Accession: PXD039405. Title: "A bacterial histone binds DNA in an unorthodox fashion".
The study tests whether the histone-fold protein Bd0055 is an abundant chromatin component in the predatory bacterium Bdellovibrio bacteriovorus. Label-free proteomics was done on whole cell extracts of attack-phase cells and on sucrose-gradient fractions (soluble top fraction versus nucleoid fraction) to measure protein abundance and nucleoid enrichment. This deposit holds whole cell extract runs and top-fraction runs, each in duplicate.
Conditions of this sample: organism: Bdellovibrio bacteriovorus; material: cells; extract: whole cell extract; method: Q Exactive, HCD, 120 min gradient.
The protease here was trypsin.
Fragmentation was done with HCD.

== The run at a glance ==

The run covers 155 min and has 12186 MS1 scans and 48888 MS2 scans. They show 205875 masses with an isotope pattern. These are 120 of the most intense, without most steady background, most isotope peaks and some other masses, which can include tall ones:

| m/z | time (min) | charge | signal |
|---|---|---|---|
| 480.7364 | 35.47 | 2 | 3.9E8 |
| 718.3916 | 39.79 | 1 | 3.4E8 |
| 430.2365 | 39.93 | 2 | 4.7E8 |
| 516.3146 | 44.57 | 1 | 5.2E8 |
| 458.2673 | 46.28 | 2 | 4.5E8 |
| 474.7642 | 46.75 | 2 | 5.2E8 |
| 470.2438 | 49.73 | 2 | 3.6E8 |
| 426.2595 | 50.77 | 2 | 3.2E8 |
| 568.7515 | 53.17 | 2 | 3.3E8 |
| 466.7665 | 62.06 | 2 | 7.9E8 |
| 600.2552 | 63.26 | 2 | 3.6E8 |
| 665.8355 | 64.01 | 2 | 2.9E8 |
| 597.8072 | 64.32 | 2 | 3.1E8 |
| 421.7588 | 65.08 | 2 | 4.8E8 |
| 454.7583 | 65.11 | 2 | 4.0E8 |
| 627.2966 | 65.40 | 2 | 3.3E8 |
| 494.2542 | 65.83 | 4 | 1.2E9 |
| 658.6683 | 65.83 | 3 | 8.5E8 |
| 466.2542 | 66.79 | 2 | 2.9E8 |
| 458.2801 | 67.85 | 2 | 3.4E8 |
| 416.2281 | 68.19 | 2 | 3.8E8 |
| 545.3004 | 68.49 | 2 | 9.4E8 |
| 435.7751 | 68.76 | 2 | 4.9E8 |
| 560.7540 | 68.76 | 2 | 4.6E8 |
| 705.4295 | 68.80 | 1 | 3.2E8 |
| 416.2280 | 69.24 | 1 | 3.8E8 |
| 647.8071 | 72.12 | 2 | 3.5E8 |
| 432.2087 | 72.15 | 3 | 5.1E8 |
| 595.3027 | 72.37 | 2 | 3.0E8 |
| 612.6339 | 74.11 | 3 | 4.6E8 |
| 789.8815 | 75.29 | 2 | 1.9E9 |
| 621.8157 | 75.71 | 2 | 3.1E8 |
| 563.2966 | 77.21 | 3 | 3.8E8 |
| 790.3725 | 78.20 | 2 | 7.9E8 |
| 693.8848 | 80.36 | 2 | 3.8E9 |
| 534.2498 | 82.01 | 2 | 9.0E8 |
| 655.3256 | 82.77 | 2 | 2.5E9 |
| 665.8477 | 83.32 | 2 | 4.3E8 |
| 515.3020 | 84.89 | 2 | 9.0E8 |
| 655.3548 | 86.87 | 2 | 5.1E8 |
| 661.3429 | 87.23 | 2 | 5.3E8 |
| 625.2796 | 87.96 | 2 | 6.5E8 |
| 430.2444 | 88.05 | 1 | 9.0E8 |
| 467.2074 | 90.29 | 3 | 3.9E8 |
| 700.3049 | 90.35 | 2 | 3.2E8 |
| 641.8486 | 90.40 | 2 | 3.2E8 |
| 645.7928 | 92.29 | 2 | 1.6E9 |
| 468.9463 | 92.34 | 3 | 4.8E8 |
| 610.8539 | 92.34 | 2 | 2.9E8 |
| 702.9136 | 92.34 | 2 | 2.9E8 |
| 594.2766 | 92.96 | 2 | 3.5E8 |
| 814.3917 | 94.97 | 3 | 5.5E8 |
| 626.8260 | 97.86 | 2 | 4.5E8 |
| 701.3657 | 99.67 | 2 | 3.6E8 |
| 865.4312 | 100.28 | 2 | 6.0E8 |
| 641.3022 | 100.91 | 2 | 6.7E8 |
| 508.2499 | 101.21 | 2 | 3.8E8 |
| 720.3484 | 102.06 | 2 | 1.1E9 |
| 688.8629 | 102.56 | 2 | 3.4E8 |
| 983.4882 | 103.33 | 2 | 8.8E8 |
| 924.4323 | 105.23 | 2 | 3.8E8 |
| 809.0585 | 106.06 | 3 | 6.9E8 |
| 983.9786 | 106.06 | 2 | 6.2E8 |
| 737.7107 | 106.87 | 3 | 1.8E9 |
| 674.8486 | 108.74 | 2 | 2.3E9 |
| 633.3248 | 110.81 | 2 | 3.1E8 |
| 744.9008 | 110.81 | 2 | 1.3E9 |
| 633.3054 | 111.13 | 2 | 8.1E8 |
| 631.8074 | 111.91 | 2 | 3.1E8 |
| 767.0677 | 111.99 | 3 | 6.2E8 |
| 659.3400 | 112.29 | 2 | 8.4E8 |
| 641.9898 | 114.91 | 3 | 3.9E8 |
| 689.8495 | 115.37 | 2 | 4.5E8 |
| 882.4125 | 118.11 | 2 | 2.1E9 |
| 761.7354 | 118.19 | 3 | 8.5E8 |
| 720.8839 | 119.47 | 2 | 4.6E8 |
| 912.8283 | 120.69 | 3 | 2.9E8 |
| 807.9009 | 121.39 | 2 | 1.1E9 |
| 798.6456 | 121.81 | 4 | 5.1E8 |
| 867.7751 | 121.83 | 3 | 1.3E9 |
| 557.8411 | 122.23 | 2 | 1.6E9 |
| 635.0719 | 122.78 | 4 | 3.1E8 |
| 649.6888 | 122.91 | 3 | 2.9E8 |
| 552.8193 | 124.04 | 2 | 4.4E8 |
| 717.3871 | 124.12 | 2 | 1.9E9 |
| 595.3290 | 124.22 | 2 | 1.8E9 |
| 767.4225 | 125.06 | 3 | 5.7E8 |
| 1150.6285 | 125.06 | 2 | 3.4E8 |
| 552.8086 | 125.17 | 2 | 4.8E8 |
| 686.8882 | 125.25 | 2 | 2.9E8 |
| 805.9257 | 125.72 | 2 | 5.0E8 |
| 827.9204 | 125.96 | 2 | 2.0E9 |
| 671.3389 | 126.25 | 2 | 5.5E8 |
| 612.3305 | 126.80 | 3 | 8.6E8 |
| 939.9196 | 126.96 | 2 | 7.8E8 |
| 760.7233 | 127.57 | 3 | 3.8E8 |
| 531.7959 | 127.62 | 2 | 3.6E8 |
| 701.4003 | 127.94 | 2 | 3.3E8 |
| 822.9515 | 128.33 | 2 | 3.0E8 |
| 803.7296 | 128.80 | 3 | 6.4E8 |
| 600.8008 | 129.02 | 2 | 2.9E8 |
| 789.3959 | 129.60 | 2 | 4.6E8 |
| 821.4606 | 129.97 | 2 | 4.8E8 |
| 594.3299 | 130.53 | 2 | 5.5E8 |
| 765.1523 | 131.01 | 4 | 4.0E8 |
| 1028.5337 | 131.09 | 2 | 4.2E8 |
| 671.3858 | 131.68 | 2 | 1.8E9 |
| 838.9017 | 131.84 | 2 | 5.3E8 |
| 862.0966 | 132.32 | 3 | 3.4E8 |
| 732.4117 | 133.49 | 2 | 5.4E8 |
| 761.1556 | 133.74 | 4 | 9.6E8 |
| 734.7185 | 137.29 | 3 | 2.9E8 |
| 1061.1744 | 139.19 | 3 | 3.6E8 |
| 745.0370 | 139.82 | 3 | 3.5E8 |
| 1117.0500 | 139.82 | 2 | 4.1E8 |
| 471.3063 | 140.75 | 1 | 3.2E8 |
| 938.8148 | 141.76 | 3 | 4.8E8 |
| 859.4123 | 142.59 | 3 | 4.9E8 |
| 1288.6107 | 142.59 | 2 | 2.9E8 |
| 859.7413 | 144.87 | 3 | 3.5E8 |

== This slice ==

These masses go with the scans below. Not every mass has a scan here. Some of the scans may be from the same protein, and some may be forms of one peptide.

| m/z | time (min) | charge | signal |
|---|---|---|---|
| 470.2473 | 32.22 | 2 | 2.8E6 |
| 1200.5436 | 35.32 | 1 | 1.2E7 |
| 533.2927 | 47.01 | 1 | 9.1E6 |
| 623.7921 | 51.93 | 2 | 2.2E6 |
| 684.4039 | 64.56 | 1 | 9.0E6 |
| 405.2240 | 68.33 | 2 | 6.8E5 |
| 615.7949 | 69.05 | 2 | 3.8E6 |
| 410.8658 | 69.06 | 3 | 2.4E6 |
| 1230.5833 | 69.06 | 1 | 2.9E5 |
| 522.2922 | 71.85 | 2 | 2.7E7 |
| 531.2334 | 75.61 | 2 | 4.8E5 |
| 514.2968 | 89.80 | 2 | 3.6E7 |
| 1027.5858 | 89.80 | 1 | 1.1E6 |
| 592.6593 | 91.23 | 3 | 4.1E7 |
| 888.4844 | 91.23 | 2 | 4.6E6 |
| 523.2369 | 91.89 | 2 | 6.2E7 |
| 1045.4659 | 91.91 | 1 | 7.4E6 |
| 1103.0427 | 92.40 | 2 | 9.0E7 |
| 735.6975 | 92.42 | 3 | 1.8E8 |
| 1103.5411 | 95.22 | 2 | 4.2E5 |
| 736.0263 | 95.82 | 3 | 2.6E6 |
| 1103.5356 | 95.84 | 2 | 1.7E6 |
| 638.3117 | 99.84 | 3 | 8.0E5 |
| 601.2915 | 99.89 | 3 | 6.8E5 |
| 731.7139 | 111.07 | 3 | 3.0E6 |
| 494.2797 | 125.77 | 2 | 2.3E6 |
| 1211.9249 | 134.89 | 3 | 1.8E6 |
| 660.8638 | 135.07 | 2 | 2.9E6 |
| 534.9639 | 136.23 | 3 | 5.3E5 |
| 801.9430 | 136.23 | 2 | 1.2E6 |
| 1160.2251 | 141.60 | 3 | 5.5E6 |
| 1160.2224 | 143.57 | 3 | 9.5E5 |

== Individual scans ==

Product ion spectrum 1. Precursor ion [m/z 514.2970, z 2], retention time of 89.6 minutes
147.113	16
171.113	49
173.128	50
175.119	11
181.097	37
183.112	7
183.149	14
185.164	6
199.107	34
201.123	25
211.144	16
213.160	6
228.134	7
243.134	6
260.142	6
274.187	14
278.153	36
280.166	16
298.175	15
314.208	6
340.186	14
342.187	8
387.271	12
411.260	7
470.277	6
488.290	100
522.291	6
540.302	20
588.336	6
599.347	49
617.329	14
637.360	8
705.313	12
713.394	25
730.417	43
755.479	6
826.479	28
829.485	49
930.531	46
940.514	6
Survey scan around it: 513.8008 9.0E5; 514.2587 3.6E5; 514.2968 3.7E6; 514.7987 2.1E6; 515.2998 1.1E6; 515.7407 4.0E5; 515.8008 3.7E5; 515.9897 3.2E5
Annotated peaks: y1 +K (147.113), y2 +M (278.153), y4 +PI (488.290), y5 +E (617.329), y6 +L (730.417), y7 +V (829.485), y8 +T (930.531), b2 +PT (199.107), b3 +V (298.175), b4 +L (411.260), b5 +E (540.302), b6 +P (637.360), y2-18 (260.142), y4-18 (470.277), y6-17 (713.394), b2-18 (181.097), b3-18 (280.166), b5-18 (522.291), a2 (171.113), internal-TV-28 (173.128), internal-TV-18 (183.112), internal-PI-28 (183.149), internal-VL-28 (185.164), internal-TV (201.123), internal-PI (211.144), internal-VL (213.160), internal-LE (243.134), internal-TVL (314.208), internal-LEP (340.186)
Proposed sequence: PTVLEPIMK
Confidence in the match: firm

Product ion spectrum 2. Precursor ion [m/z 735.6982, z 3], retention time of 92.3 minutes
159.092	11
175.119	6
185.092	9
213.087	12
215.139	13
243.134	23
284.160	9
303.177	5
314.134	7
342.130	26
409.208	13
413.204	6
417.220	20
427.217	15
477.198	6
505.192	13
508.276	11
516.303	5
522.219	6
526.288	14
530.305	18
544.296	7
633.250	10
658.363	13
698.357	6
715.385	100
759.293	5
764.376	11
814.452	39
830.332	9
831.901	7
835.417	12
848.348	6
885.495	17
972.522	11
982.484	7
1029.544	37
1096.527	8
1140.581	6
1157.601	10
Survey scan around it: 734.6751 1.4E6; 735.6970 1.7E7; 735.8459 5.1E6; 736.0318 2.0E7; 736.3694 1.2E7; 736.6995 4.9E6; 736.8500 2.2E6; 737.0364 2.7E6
Annotated peaks: y1 +R (175.119), y2 +Q (303.177), y3 +N (417.220), y4 +I (530.305), y5 +Q (658.363), y6 +G (715.385), y7 +V (814.452), y8 +A (885.495), y9 +S (972.522), y10 +G (1029.544), y11 +Q (1157.601), b2 +LE (243.134), b5 +TTV (544.296), y6-17 (698.357), y11-17 (1140.581), b4-18 (427.217), b5-18 (526.288), a2 (215.139), a5 (516.303), internal-PD-28 (185.092), internal-PD (213.087), internal-PDE (342.130), internal-TVPD (413.204), internal-PDEY (505.192), internal-PDEYQ (633.250)
Proposed sequence: LETTVPDEYQGSAVGQINQR
Confidence in the match: firm
Probable second peptide in the scan: TSWNFAGDSGSTIK, 2+, precursor 735.85. Ions: y8 (764.376), y9 (835.417), y10 (982.484), y11 (1096.527)

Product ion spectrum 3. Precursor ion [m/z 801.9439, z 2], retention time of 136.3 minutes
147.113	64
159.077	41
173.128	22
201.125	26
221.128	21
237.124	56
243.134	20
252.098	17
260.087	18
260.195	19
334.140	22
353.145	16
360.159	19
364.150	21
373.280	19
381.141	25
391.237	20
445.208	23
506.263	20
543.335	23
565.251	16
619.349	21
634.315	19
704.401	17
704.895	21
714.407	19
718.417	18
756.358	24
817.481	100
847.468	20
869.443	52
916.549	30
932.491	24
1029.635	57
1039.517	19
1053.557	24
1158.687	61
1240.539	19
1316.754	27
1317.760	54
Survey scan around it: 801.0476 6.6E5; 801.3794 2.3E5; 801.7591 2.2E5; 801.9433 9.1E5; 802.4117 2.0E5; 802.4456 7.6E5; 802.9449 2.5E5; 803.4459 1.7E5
Annotated peaks: y1 +K (147.113), y2 +L (260.195), y3 +M (391.237), y4 +D (506.263), y5 +L (619.349), y6 +V (718.417), y7 +V (817.481), y8 +V (916.549), y9 +L (1029.635), y10 +E (1158.687), y12 +GT (1316.754), b2 +SA (159.077), b5 +QGT (445.208), y13-17^2 (714.407), internal-EL (243.134), internal-LDM (360.159)
Proposed sequence: SAQGTELVVVLDMLK
Confidence in the match: firm

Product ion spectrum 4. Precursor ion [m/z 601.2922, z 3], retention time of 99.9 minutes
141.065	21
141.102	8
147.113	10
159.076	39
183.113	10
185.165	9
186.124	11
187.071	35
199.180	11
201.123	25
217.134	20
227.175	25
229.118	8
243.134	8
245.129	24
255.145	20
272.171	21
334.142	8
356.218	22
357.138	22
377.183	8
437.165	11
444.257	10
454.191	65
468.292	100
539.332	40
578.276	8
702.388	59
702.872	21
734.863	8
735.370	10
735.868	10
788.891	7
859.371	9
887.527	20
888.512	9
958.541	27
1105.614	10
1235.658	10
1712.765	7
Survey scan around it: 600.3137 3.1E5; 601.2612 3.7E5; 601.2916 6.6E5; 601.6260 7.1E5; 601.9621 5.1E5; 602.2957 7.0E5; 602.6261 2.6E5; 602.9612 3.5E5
Annotated peaks: y2 +PR (272.171), y3^2 +V (186.124), y4 +P (468.292), y5 +A (539.332), y6 +Y (702.388), y7^2 +K[+57.0215] (444.257), y8 +A (958.541), y9 +F (1105.614), y12^2 +SM[+15.9949]E (734.863), b2 +GE (187.071), b3 +F (334.142), y2-17 (255.145), a2 (159.076), y12^2+i (735.370), y12^2+2i (735.868)
Proposed sequence: GEFSM[+15.9949]EFAK[+57.0215]YAPVPR
Confidence in the match: good

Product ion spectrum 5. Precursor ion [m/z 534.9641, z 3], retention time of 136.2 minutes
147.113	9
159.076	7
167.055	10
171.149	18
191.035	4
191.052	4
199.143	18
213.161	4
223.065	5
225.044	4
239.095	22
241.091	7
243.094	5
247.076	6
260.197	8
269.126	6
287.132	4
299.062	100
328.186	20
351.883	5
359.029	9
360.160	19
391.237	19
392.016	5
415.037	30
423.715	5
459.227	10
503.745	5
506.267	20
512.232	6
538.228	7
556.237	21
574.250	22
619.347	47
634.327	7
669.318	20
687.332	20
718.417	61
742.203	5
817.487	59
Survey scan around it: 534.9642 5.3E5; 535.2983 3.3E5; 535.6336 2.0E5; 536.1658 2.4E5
Same neutral mass as scan 3, in a different charge state and at about the same time. The peaks in common include scan 3's b2, y1, y2, y3, y4, y5, y6 and y7.
Annotated peaks: y1 +K (147.113), y2 +L (260.197), y3 +M (391.237), y4 +D (506.267), y5 +L (619.347), y6 +V (718.417), y7 +V (817.487), b2 +SA (159.076), b3 +Q (287.132), b6 +GTE (574.250), b7 +L (687.332), b3-18 (269.126), b6-18 (556.237), b7-18 (669.318), internal-VV-28 (171.149), internal-VV (199.143), internal-LV (213.161), internal-DM (247.076), internal-VLD (328.186), internal-LDM (360.160), internal-VLDM (459.227)
Proposed sequence: SAQGTELVVVLDMLK
Confidence in the match: firm

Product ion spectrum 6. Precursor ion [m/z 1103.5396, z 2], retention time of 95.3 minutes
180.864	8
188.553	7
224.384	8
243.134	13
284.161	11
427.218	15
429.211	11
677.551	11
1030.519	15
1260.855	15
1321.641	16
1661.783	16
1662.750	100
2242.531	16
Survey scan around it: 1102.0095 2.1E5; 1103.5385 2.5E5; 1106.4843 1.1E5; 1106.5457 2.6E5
Annotated peaks: y10 (1030.519), y12 +YQ (1321.641), y15 +PDE (1662.750), b2 +LE (243.134), b4-18 (427.218)
Proposed sequence: LETTVPDEYQGSAVGQIN[+0.9840]QR
Confidence in the match: speculative
Close rivals: LETTVPDEYQGSAVGQ[+0.9840]INQR [speculative]; LETTVPDEYQGSAVGQINQ[+0.9840]R [speculative]
The doubt is over which residue is modified.

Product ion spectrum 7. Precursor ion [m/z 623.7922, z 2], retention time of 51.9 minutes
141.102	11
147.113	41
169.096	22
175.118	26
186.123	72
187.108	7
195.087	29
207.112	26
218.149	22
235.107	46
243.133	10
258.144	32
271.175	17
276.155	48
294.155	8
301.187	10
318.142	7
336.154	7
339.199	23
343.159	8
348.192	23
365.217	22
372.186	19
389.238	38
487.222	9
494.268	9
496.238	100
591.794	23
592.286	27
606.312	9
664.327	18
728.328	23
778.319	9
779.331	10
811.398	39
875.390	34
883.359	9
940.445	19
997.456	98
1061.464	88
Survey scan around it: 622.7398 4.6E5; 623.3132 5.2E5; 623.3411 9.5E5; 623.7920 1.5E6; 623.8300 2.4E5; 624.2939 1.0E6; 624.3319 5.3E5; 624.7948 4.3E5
Annotated peaks: y1 +K (147.113), y2 +A (218.149), y3 +F (365.217), y4 +E (494.268), y6 +SM[+15.9949] (728.328), y7 +F (875.390), y9 +GE (1061.464), b2 +GK (186.123), b4 +GE (372.186), y3-17 (348.192), y6-64 (664.327), y7-64 (811.398), y8-64 (940.445), y9-64 (997.456), b2-17 (169.096), precursor-64^2 (591.794)
Proposed sequence: GKGEFSM[+15.9949]EFAK
Confidence in the match: firm

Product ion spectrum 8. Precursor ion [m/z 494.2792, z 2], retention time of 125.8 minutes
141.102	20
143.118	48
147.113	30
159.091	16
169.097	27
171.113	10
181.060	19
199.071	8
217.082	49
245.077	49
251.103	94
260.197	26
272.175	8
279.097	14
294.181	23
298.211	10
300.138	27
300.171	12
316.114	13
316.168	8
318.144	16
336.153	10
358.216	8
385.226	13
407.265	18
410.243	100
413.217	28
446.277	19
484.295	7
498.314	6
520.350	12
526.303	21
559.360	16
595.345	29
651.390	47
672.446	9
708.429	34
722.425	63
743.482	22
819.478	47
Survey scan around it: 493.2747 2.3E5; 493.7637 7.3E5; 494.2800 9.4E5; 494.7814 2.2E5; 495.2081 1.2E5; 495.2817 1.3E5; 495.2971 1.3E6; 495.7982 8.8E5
Annotated peaks: y1 +K (147.113), y2 +L (260.197), y3 +W (446.277), y4 +L (559.360), y5 +L (672.446), y6 +A (743.482), b2 +DE (245.077), b3 +A (316.114), a2 (217.082), internal-ALL (298.211), internal-ALLW (484.295), immonium W (159.091)
Proposed sequence: DEALLWLK
Confidence in the match: firm

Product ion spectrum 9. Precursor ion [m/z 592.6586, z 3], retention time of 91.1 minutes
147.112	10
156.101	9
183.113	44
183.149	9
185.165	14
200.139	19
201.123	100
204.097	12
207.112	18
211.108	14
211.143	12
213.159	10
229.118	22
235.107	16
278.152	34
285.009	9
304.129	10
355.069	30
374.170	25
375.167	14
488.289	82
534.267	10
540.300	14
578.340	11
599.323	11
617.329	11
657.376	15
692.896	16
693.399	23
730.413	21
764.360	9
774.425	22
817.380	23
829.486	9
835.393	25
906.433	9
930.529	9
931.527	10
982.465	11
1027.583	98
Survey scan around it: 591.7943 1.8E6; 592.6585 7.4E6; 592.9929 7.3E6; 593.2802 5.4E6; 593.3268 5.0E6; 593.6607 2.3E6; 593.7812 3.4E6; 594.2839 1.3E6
Relative to scan 1, the neutral mass is about 748.37 Da heavier. The peaks in common include that scan's y1, y2, y4, y5, y6, y7 and y8.
Annotated peaks: y1 +K (147.112), y2 +M (278.152), y4 +PI (488.289), y5 +E (617.329), y6 +L (730.413), y7 +V (829.486), y8 +T (930.529), y9 +P (1027.583), y10^2 +K (578.340), y12^2 +SA (657.376), y13^2 +A (692.896), y14^2 +Y (774.425), b2 +EV (229.118), y5-18 (599.323), b2-18 (211.108), b3-18 (374.170), a2 (201.123), internal-PI-28 (183.149), internal-VL-28 (185.165), internal-AK (200.139), internal-YA-28 (207.112), internal-PI (211.143), internal-VL (213.159), internal-YA (235.107), internal-PTVLE (540.300), y13^2+i (693.399), y8+i (931.527)
Proposed sequence: EVYASAKPTVLEPIMK
Confidence in the match: good

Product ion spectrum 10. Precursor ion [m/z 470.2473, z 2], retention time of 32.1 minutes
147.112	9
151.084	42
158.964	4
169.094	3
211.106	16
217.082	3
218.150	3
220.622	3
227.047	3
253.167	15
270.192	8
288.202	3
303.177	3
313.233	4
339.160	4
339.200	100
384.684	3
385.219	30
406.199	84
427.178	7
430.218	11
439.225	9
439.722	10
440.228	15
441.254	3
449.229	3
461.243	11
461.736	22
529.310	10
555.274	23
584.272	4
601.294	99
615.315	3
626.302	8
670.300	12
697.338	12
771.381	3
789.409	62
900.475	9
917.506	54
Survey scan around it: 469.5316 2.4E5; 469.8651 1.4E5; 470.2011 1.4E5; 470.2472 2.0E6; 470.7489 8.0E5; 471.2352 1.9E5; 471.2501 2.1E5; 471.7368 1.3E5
Annotated peaks: nothing assigned
Proposed sequence: no peptide assigned

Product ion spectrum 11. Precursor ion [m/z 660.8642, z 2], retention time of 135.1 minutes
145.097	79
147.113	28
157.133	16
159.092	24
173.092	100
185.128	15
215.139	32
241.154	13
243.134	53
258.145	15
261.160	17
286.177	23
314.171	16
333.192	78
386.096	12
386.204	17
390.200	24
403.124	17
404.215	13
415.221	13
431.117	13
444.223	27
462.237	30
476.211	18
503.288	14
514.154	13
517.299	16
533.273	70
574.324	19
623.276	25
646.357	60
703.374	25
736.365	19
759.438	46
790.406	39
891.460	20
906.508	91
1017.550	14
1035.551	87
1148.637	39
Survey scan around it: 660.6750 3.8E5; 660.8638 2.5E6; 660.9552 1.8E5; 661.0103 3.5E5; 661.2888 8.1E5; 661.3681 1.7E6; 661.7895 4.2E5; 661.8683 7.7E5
Annotated peaks: y1 +K (147.113), y2 +W (333.192), y3 +E (462.237), y4 +A (533.273), y5 +L (646.357), y6 +L (759.438), y7 +F (906.508), y8 +E (1035.551), y9 +I (1148.637), b2 +TA (173.092), b3 +I (286.177), b4 +E (415.221), y3-18 (444.223), y8-18 (1017.550), a2 (145.097), internal-AI-28 (157.133), internal-AI (185.128), internal-IE-28 (215.139), internal-IE (243.134), internal-FL (261.160), internal-AIE (314.171), internal-IEF (390.200), internal-IEFL (503.288), immonium W (159.092)
Proposed sequence: TAIEFLLAEWK
Confidence in the match: firm

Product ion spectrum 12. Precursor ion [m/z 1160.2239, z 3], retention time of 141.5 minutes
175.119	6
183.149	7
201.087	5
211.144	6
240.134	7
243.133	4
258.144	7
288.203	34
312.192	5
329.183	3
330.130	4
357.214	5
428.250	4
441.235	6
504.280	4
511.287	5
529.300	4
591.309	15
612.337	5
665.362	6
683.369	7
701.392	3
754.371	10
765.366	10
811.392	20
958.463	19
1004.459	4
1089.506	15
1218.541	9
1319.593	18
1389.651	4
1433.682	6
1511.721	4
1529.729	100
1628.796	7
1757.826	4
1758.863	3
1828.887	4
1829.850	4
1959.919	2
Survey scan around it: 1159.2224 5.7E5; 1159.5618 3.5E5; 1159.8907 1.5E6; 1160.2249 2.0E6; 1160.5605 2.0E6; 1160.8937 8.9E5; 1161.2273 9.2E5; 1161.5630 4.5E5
Annotated peaks: y1 +R (175.119), y2 +L (288.203), y4 +TD (504.280), y5 +S (591.309), y6 +Y (754.371), y7 +G (811.392), y8 +F (958.463), y9 +M (1089.506), y10 +E (1218.541), y11 +T (1319.593), y13 +PL (1529.729), y13^2 (765.366), y14 +V (1628.796), y15 +E (1757.826), y16 +A (1828.887), b3 +GSI (258.144), b4 +V (357.214), b5 +A (428.250), b6 +T (529.300), b8 +TA (701.392), y13-18 (1511.721), b3-18 (240.134), b6-18 (511.287), b7-18 (612.337), b8-18 (683.369), b14-18 (1389.651), internal-PL-28 (183.149), internal-EA (201.087), internal-PL (211.144), internal-IE (243.133), internal-PLT (312.192), internal-EAE (330.130), internal-PLTE (441.235)
Proposed sequence: GSIVATTAFEGNC[+57.0215]VIEAEVPLTEMFGYSTDLR via the M+1 peak
Confidence in the match: firm

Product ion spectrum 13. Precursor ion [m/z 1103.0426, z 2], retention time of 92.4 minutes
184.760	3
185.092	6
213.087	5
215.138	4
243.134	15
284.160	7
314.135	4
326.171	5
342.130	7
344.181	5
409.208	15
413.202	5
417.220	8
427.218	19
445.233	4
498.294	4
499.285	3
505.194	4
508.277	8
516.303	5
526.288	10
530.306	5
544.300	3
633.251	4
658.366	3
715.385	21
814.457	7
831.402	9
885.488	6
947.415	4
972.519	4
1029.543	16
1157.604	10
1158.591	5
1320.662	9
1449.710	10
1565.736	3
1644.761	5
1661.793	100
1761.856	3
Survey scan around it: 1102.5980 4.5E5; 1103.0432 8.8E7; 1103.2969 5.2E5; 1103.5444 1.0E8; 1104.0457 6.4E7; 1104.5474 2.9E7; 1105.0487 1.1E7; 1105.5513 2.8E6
The same neutral mass as scan 2, at another charge and at about the same time. Recurring here: scan 2's y4, y5, y6, y7, y8, y9, y10 and y11.
Annotated peaks: y3 +NQR (417.220), y4 +I (530.306), y5 +Q (658.366), y6 +G (715.385), y7 +V (814.457), y8 +A (885.488), y9 +S (972.519), y10 +G (1029.543), y11 +Q (1157.604), y12 +Y (1320.662), y13 +E (1449.710), y15 +PD (1661.793), y15^2 (831.402), b2 +LE (243.134), b3 +T (344.181), b4 +T (445.233), b5 +V (544.300), y15-17 (1644.761), b3-18 (326.171), b4-18 (427.218), b5-18 (526.288), a2 (215.138), a5 (516.303), internal-PD-28 (185.092), internal-PD (213.087), internal-PDE (342.130), internal-TVPD (413.202), internal-PDEY (505.194), internal-PDEYQ (633.251)
Proposed sequence: LETTVPDEYQGSAVGQINQR
Confidence in the match: firm

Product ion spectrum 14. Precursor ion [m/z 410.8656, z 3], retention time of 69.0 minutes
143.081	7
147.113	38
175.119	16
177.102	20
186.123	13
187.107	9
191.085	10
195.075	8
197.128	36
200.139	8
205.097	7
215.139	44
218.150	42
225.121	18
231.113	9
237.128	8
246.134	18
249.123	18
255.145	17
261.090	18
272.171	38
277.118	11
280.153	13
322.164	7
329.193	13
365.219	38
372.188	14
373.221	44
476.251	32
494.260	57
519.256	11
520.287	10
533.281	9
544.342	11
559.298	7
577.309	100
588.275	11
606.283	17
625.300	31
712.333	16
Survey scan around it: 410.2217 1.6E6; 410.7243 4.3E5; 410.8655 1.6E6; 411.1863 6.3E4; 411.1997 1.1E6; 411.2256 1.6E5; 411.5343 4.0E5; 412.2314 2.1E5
Against scan 7, this peptide measures about 15.99 Da lighter. Recurring here: scan 7's b2, b4, y1, y2, y3 and y4. Moved by the same mass: that scan's y6 to 712.333.
Annotated peaks: y1 +K (147.113), y2 +A (218.150), y3 +F (365.219), y4 +E (494.260), y5 +M (625.300), y6 +S (712.333), b2 +GK (186.123), b4 +GE (372.188), b5 +F (519.256), b6 +S (606.283), y2-18 (200.139), y4-18 (476.251), b6-18 (588.275)
Proposed sequence: GKGEFSMEFAK
Confidence in the match: firm

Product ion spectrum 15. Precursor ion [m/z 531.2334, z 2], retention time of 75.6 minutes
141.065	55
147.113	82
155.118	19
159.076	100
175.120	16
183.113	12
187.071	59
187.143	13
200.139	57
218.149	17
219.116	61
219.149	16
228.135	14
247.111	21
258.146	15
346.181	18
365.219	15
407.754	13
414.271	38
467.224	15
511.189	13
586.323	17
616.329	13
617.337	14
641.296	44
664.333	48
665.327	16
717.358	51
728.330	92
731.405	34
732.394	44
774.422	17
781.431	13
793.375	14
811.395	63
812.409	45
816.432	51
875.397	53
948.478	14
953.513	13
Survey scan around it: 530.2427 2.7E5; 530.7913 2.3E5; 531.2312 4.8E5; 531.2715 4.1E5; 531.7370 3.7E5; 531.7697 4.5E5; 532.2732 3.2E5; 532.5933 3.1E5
Relative to scan 7, this peptide measures about 185.12 Da lighter. The peaks in common include scan 7's y1, y2, y3, y6 and y7. Moved by the same mass: scan 7's b4 to 187.071 (b2 here).
Annotated peaks: y1 +K (147.113), y2 +A (218.149), y3 +F (365.219), y5 +M[+15.9949]E (641.296), y6 +S (728.330), y7 +F (875.397), b2 +GE (187.071), y2-18 (200.139), y6-64 (664.333), y7-64 (811.395), a2 (159.076), internal-EFSM[+15.9949] (511.189)
Proposed sequence: GEFSM[+15.9949]EFAK
Confidence in the match: firm

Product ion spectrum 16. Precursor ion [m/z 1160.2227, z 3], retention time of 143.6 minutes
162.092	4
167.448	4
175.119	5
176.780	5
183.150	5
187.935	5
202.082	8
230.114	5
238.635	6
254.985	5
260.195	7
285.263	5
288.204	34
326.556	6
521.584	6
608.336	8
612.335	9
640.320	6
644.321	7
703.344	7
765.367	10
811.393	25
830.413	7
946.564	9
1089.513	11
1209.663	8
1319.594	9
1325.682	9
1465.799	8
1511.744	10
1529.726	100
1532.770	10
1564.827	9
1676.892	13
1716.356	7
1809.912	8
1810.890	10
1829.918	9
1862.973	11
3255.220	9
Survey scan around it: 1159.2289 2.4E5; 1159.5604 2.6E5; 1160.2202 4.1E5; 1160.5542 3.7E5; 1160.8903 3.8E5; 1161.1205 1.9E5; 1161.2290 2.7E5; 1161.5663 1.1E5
Annotated peaks: y1 +R (175.119), y2 +L (288.204), y7 (811.393), y9 +MF (1089.513), y11 +TE (1319.594), y13 +PL (1529.726), y13^2 (765.367), b7-18 (612.335)
Proposed sequence: GSIVATTAFEGNC[+57.0215]VIEAEVPLTEMFGYSTDLR via the M+1 peak
Confidence in the match: tentative

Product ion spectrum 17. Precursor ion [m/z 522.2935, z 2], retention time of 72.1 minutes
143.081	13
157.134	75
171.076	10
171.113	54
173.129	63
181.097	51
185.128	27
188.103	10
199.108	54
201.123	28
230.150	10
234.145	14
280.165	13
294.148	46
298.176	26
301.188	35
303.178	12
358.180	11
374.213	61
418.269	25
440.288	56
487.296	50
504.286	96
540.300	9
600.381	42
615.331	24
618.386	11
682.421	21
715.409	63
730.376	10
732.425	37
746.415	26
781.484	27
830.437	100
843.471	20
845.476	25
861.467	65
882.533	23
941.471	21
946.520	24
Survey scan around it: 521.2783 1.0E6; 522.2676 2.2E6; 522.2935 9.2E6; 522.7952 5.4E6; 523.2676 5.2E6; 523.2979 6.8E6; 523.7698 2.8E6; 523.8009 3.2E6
Compared with scan 1, the neutral mass is about 15.99 Da heavier. Recurring here: that scan's b2, b3 and b5. Shifted by that mass: that scan's y2 to 294.148, y4 to 504.286, y6 to 746.415, y7 to 845.476, y8 to 946.520.
Annotated peaks: y2 +M[+15.9949]K (294.148), y4 +PI (504.286), y6 +LE (746.415), y7 +V (845.476), y8 +T (946.520), b2 +PT (199.108), b3 +V (298.176), b5 +LE (540.300), y2-64 (230.150), y4-64 (440.288), y7-64 (781.484), y8-64 (882.533), b2-18 (181.097), b3-18 (280.165), b7-18 (732.425), a2 (171.113), internal-PIM[+15.9949] (358.180)
Proposed sequence: PTVLEPIM[+15.9949]K
Confidence in the match: firm

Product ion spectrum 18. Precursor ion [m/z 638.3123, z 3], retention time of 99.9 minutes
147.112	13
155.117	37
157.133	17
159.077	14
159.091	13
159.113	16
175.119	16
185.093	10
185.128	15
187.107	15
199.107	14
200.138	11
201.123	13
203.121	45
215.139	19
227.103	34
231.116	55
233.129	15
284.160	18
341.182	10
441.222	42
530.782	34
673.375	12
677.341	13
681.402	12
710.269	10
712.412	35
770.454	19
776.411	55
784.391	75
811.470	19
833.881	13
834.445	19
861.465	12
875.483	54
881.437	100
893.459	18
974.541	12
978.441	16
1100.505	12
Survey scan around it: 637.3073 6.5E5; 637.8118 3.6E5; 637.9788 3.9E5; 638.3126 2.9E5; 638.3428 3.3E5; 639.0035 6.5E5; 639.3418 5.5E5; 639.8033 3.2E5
Annotated peaks: nothing assigned
Proposed sequence: unassigned

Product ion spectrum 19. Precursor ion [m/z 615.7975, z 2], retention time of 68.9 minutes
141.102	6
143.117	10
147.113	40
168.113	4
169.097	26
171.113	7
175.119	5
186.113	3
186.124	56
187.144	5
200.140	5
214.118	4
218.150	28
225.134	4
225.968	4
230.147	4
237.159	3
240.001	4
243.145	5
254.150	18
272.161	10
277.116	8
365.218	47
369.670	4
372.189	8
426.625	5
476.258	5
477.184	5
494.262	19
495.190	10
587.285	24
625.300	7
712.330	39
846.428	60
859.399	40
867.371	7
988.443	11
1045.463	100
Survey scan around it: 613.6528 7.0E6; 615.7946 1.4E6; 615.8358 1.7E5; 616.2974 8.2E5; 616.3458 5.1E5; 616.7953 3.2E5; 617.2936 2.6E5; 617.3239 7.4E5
Same neutral mass as scan 14, in a different charge state and at about the same time. The peaks in common include that scan's b2, b4, y1, y2, y3, y4, y5 and y6.
Annotated peaks: y1 +K (147.113), y2 +A (218.150), y3 +F (365.218), y4 +E (494.262), y5 +M (625.300), y6 +S (712.330), y7 +F (859.399), y8 +E (988.443), y9 +G (1045.463), y10^2 +K (587.285), b2 +GK (186.124), b3 +G (243.145), b4 +E (372.189), y2-18 (200.140), b2-18 (168.113), b2-17 (169.097), b3-18 (225.134), internal-EF (277.116), internal-EFSM (495.190)
Proposed sequence: GKGEFSMEFAK
Confidence in the match: firm

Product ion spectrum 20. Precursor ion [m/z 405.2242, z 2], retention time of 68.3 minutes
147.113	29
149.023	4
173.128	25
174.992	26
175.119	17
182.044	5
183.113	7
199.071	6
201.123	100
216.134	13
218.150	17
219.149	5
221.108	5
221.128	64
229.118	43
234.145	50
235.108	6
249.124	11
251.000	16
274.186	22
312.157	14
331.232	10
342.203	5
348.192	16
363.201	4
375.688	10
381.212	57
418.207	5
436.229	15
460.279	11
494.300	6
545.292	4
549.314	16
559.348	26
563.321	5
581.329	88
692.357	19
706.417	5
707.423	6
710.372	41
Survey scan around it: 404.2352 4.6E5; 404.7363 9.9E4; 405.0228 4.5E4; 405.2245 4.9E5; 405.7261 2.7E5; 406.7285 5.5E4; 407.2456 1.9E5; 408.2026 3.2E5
Annotated peaks: y1 +K (147.113), y2 +S (234.145), y3 +F (381.212), y4 +L (494.300), y5 +S (581.329), y6 +E (710.372), b2 +VE (229.118), y2-18 (216.134), y3-18 (363.201), y5-18 (563.321), y6-18 (692.357), a2 (201.123), internal-FS (235.108), internal-SLF (348.192)
Proposed sequence: VESLFSK
Confidence in the match: firm

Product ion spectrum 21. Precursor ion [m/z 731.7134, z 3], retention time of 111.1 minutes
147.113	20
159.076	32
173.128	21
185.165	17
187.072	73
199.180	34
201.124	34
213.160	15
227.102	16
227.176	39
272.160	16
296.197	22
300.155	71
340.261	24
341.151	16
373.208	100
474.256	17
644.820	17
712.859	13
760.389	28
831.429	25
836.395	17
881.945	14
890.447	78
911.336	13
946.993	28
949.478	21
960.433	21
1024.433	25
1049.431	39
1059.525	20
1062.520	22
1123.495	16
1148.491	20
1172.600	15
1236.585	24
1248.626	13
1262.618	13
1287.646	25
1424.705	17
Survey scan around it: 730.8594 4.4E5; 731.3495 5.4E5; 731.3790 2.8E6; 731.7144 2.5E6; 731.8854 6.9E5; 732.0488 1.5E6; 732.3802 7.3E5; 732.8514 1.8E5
Annotated peaks: y1 +K (147.113), y3 +PE (373.208), y4 +T (474.256), y7 +TNA (760.389), y8 +A (831.429), y10 +DL (1059.525), y11 +L (1172.600), y12 +D (1287.646), y13 +H (1424.705), y13^2 (712.859), y17^2 (890.447), y18^2 +L (946.993), b2 +DA (187.072), b3 +L (300.155), b12 (1248.626), y17-17^2 (881.945), a2 (159.076), a3 (272.160), internal-LL-28 (199.180), internal-PE (227.102), internal-LL (227.176)
Proposed sequence: DALLGVQAHDLDLATNATPEK via the M+1 peak
Confidence in the match: firm

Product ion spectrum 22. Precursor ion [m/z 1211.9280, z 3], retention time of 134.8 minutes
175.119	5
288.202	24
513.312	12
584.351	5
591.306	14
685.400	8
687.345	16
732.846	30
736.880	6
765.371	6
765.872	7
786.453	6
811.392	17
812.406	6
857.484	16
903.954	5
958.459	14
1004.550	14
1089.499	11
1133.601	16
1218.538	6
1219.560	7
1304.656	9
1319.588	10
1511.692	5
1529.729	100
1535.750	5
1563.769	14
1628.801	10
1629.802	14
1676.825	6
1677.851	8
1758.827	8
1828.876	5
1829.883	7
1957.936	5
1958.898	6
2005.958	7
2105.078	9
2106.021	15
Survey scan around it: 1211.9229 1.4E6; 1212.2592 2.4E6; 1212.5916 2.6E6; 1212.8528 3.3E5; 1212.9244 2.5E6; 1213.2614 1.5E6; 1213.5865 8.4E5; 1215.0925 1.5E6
Annotated peaks: y1 +R (175.119), y2 +L (288.202), y5 +STD (591.306), y7 +GY (811.392), y8 +F (958.459), y9 +M (1089.499), y10 +E (1218.538), y11 +T (1319.588), y13 +PL (1529.729), y13^2 (765.371), y14 +V (1628.801), y16 +AE (1828.876), y17 +E (1957.936), b5 (513.312), b6 +A (584.351), b7 +T (685.400), b8 +T (786.453), b9 +A (857.484), b10 +F (1004.550), b11 +E (1133.601), b13 +GN (1304.656), b14^2 +C[+57.0215] (732.846), b15 +V (1563.769), b16 +I (1676.825), b19 +EAE (2005.958), a15 (1535.750), y13^2+i (765.872), y14+i (1629.802), y16+i (1829.883)
Proposed sequence: RGSIVATTAFEGNC[+57.0215]VIEAEVPLTEMFGYSTDLR
Confidence in the match: firm

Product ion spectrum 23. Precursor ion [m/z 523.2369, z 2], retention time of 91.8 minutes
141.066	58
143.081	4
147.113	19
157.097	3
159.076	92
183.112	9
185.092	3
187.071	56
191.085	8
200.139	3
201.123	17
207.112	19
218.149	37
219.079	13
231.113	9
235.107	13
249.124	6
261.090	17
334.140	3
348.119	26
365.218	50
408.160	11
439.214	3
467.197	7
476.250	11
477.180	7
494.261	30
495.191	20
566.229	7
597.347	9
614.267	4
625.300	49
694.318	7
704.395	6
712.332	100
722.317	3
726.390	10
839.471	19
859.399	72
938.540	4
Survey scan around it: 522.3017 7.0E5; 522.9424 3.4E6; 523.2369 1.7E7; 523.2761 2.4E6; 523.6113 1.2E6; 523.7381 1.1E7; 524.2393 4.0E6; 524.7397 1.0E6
Against scan 15, the neutral mass is about 15.99 Da lighter. The peaks in common include scan 15's b2, y1, y2 and y3. Moved by the same mass: scan 15's y5 to 625.300, y6 to 712.332, y7 to 859.399.
Annotated peaks: y1 +K (147.113), y2 +A (218.149), y3 +F (365.218), y4 +E (494.261), y5 +M (625.300), y6 +S (712.332), y7 +F (859.399), b2 +GE (187.071), b3 +F (334.140), y2-18 (200.139), y2-17 (201.123), y4-18 (476.250), y6-18 (694.318), a2 (159.076), internal-SM-28 (191.085), internal-FS-28 (207.112), internal-SM (219.079), internal-FS (235.107), internal-ME (261.090), internal-SME (348.119), internal-MEF (408.160), internal-EFSM (495.191)
Proposed sequence: GEFSMEFAK
Confidence in the match: firm

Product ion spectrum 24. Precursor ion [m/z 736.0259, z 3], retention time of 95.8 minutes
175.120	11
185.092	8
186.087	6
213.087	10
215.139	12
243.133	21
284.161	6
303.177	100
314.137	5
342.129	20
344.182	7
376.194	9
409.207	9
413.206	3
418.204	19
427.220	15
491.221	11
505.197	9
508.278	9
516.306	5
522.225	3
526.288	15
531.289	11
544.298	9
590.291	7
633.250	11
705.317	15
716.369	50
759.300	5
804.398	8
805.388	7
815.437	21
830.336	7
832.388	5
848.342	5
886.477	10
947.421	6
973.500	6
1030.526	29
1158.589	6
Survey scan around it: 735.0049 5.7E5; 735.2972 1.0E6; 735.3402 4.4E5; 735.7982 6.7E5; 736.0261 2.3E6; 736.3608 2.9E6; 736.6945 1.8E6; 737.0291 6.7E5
Against scan 2, this peptide measures about 0.98 Da heavier. Shared peaks include scan 2's b2, b5, y1 and y2. Moved by the same mass: that scan's y3 to 418.204, y4 to 531.289, y6 to 716.369, y7 to 815.437, y8 to 886.477.
Annotated peaks: y1 +R (175.120), y2 +Q (303.177), y3 +N[+0.9840] (418.204), y4 +I (531.289), y6 +GQ (716.369), y7 +V (815.437), y8 +A (886.477), y9 +S (973.500), y10 +G (1030.526), y11 +Q (1158.589), b2 +LE (243.133), b3 +T (344.182), b5 +TV (544.298), b4-18 (427.220), b5-18 (526.288), a2 (215.139), a5 (516.306), internal-PD-28 (185.092), internal-QG (186.087), internal-PD (213.087), internal-PDE (342.129), internal-TVPD (413.206), internal-PDEY (505.197), internal-PDEYQ (633.250)
Proposed sequence: LETTVPDEYQGSAVGQIN[+0.9840]QR
Confidence in the match: firm

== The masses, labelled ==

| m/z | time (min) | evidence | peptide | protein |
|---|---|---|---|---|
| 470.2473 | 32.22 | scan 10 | unknown | - |
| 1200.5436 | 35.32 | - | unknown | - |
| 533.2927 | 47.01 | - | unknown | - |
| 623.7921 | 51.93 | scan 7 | GKGEFSM[+15.9949]EFAK | fusA2 |
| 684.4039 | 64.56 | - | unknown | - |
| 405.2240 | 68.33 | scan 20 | VESLFSK | Poly A polymerase (Q6MM27) |
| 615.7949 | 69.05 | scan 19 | GKGEFSMEFAK | fusA2 |
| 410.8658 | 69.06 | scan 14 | GKGEFSMEFAK | fusA2 |
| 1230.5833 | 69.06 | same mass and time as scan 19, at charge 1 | GKGEFSMEFAK | fusA2 |
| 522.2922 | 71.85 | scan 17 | PTVLEPIM[+15.9949]K | fusA2 |
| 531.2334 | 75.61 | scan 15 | GEFSM[+15.9949]EFAK | fusA2 |
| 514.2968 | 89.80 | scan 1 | PTVLEPIMK | fusA2 |
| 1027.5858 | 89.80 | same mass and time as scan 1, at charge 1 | PTVLEPIMK | fusA2 |
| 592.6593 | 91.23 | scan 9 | EVYASAKPTVLEPIMK | fusA2 |
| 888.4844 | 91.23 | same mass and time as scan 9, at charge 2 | EVYASAKPTVLEPIMK | fusA2 |
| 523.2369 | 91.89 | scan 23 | GEFSMEFAK | fusA2 |
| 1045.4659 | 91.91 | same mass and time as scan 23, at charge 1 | GEFSMEFAK | fusA2 |
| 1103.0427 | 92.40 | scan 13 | LETTVPDEYQGSAVGQINQR | fusA2 |
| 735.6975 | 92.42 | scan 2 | LETTVPDEYQGSAVGQINQR | fusA2 |
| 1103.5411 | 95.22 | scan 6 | LETTVPDEYQGSAVGQIN[+0.9840]QR (only a guess) | fusA2, if the peptide is right |
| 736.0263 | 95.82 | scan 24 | LETTVPDEYQGSAVGQIN[+0.9840]QR | fusA2 |
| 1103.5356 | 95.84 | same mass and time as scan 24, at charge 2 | LETTVPDEYQGSAVGQIN[+0.9840]QR | fusA2 |
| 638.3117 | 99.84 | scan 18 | unknown | - |
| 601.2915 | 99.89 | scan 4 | GEFSM[+15.9949]EFAK[+57.0215]YAPVPR | fusA2 |
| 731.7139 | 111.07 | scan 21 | DALLGVQAHDLDLATNATPEK via the M+1 peak | Poly A polymerase (Q6MM27) |
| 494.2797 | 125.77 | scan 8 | DEALLWLK | Poly A polymerase (Q6MM27) |
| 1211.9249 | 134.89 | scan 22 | RGSIVATTAFEGNC[+57.0215]VIEAEVPLTEMFGYSTDLR | fusA2 |
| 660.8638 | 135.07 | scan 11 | TAIEFLLAEWK | Poly A polymerase (Q6MM27) |
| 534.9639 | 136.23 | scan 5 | SAQGTELVVVLDMLK | Poly A polymerase (Q6MM27) |
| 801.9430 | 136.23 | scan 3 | SAQGTELVVVLDMLK | Poly A polymerase (Q6MM27) |
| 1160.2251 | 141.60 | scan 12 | GSIVATTAFEGNC[+57.0215]VIEAEVPLTEMFGYSTDLR via the M+1 peak | fusA2 |
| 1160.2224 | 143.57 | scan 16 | GSIVATTAFEGNC[+57.0215]VIEAEVPLTEMFGYSTDLR via the M+1 peak (uncertain) | fusA2, if the peptide is right |

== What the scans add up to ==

- Scans 1, 2, 4, 7, 9, 12, 13, 14, 15, 17, 19, 22, 23 and 24: 8 peptides of Elongation factor G 2 (fusA2, Q6MP77). These scans cover residues 594-662 and 667-683 of its 702 residues. Scans 6 and 16 may belong here too.
- Scans 3, 5, 8, 11, 20 and 21: 5 peptides of Poly A polymerase (Bd1820, Q6MM27). These scans cover residues 37-64, 259-273, 327-337 and 382-389 of its 397 residues.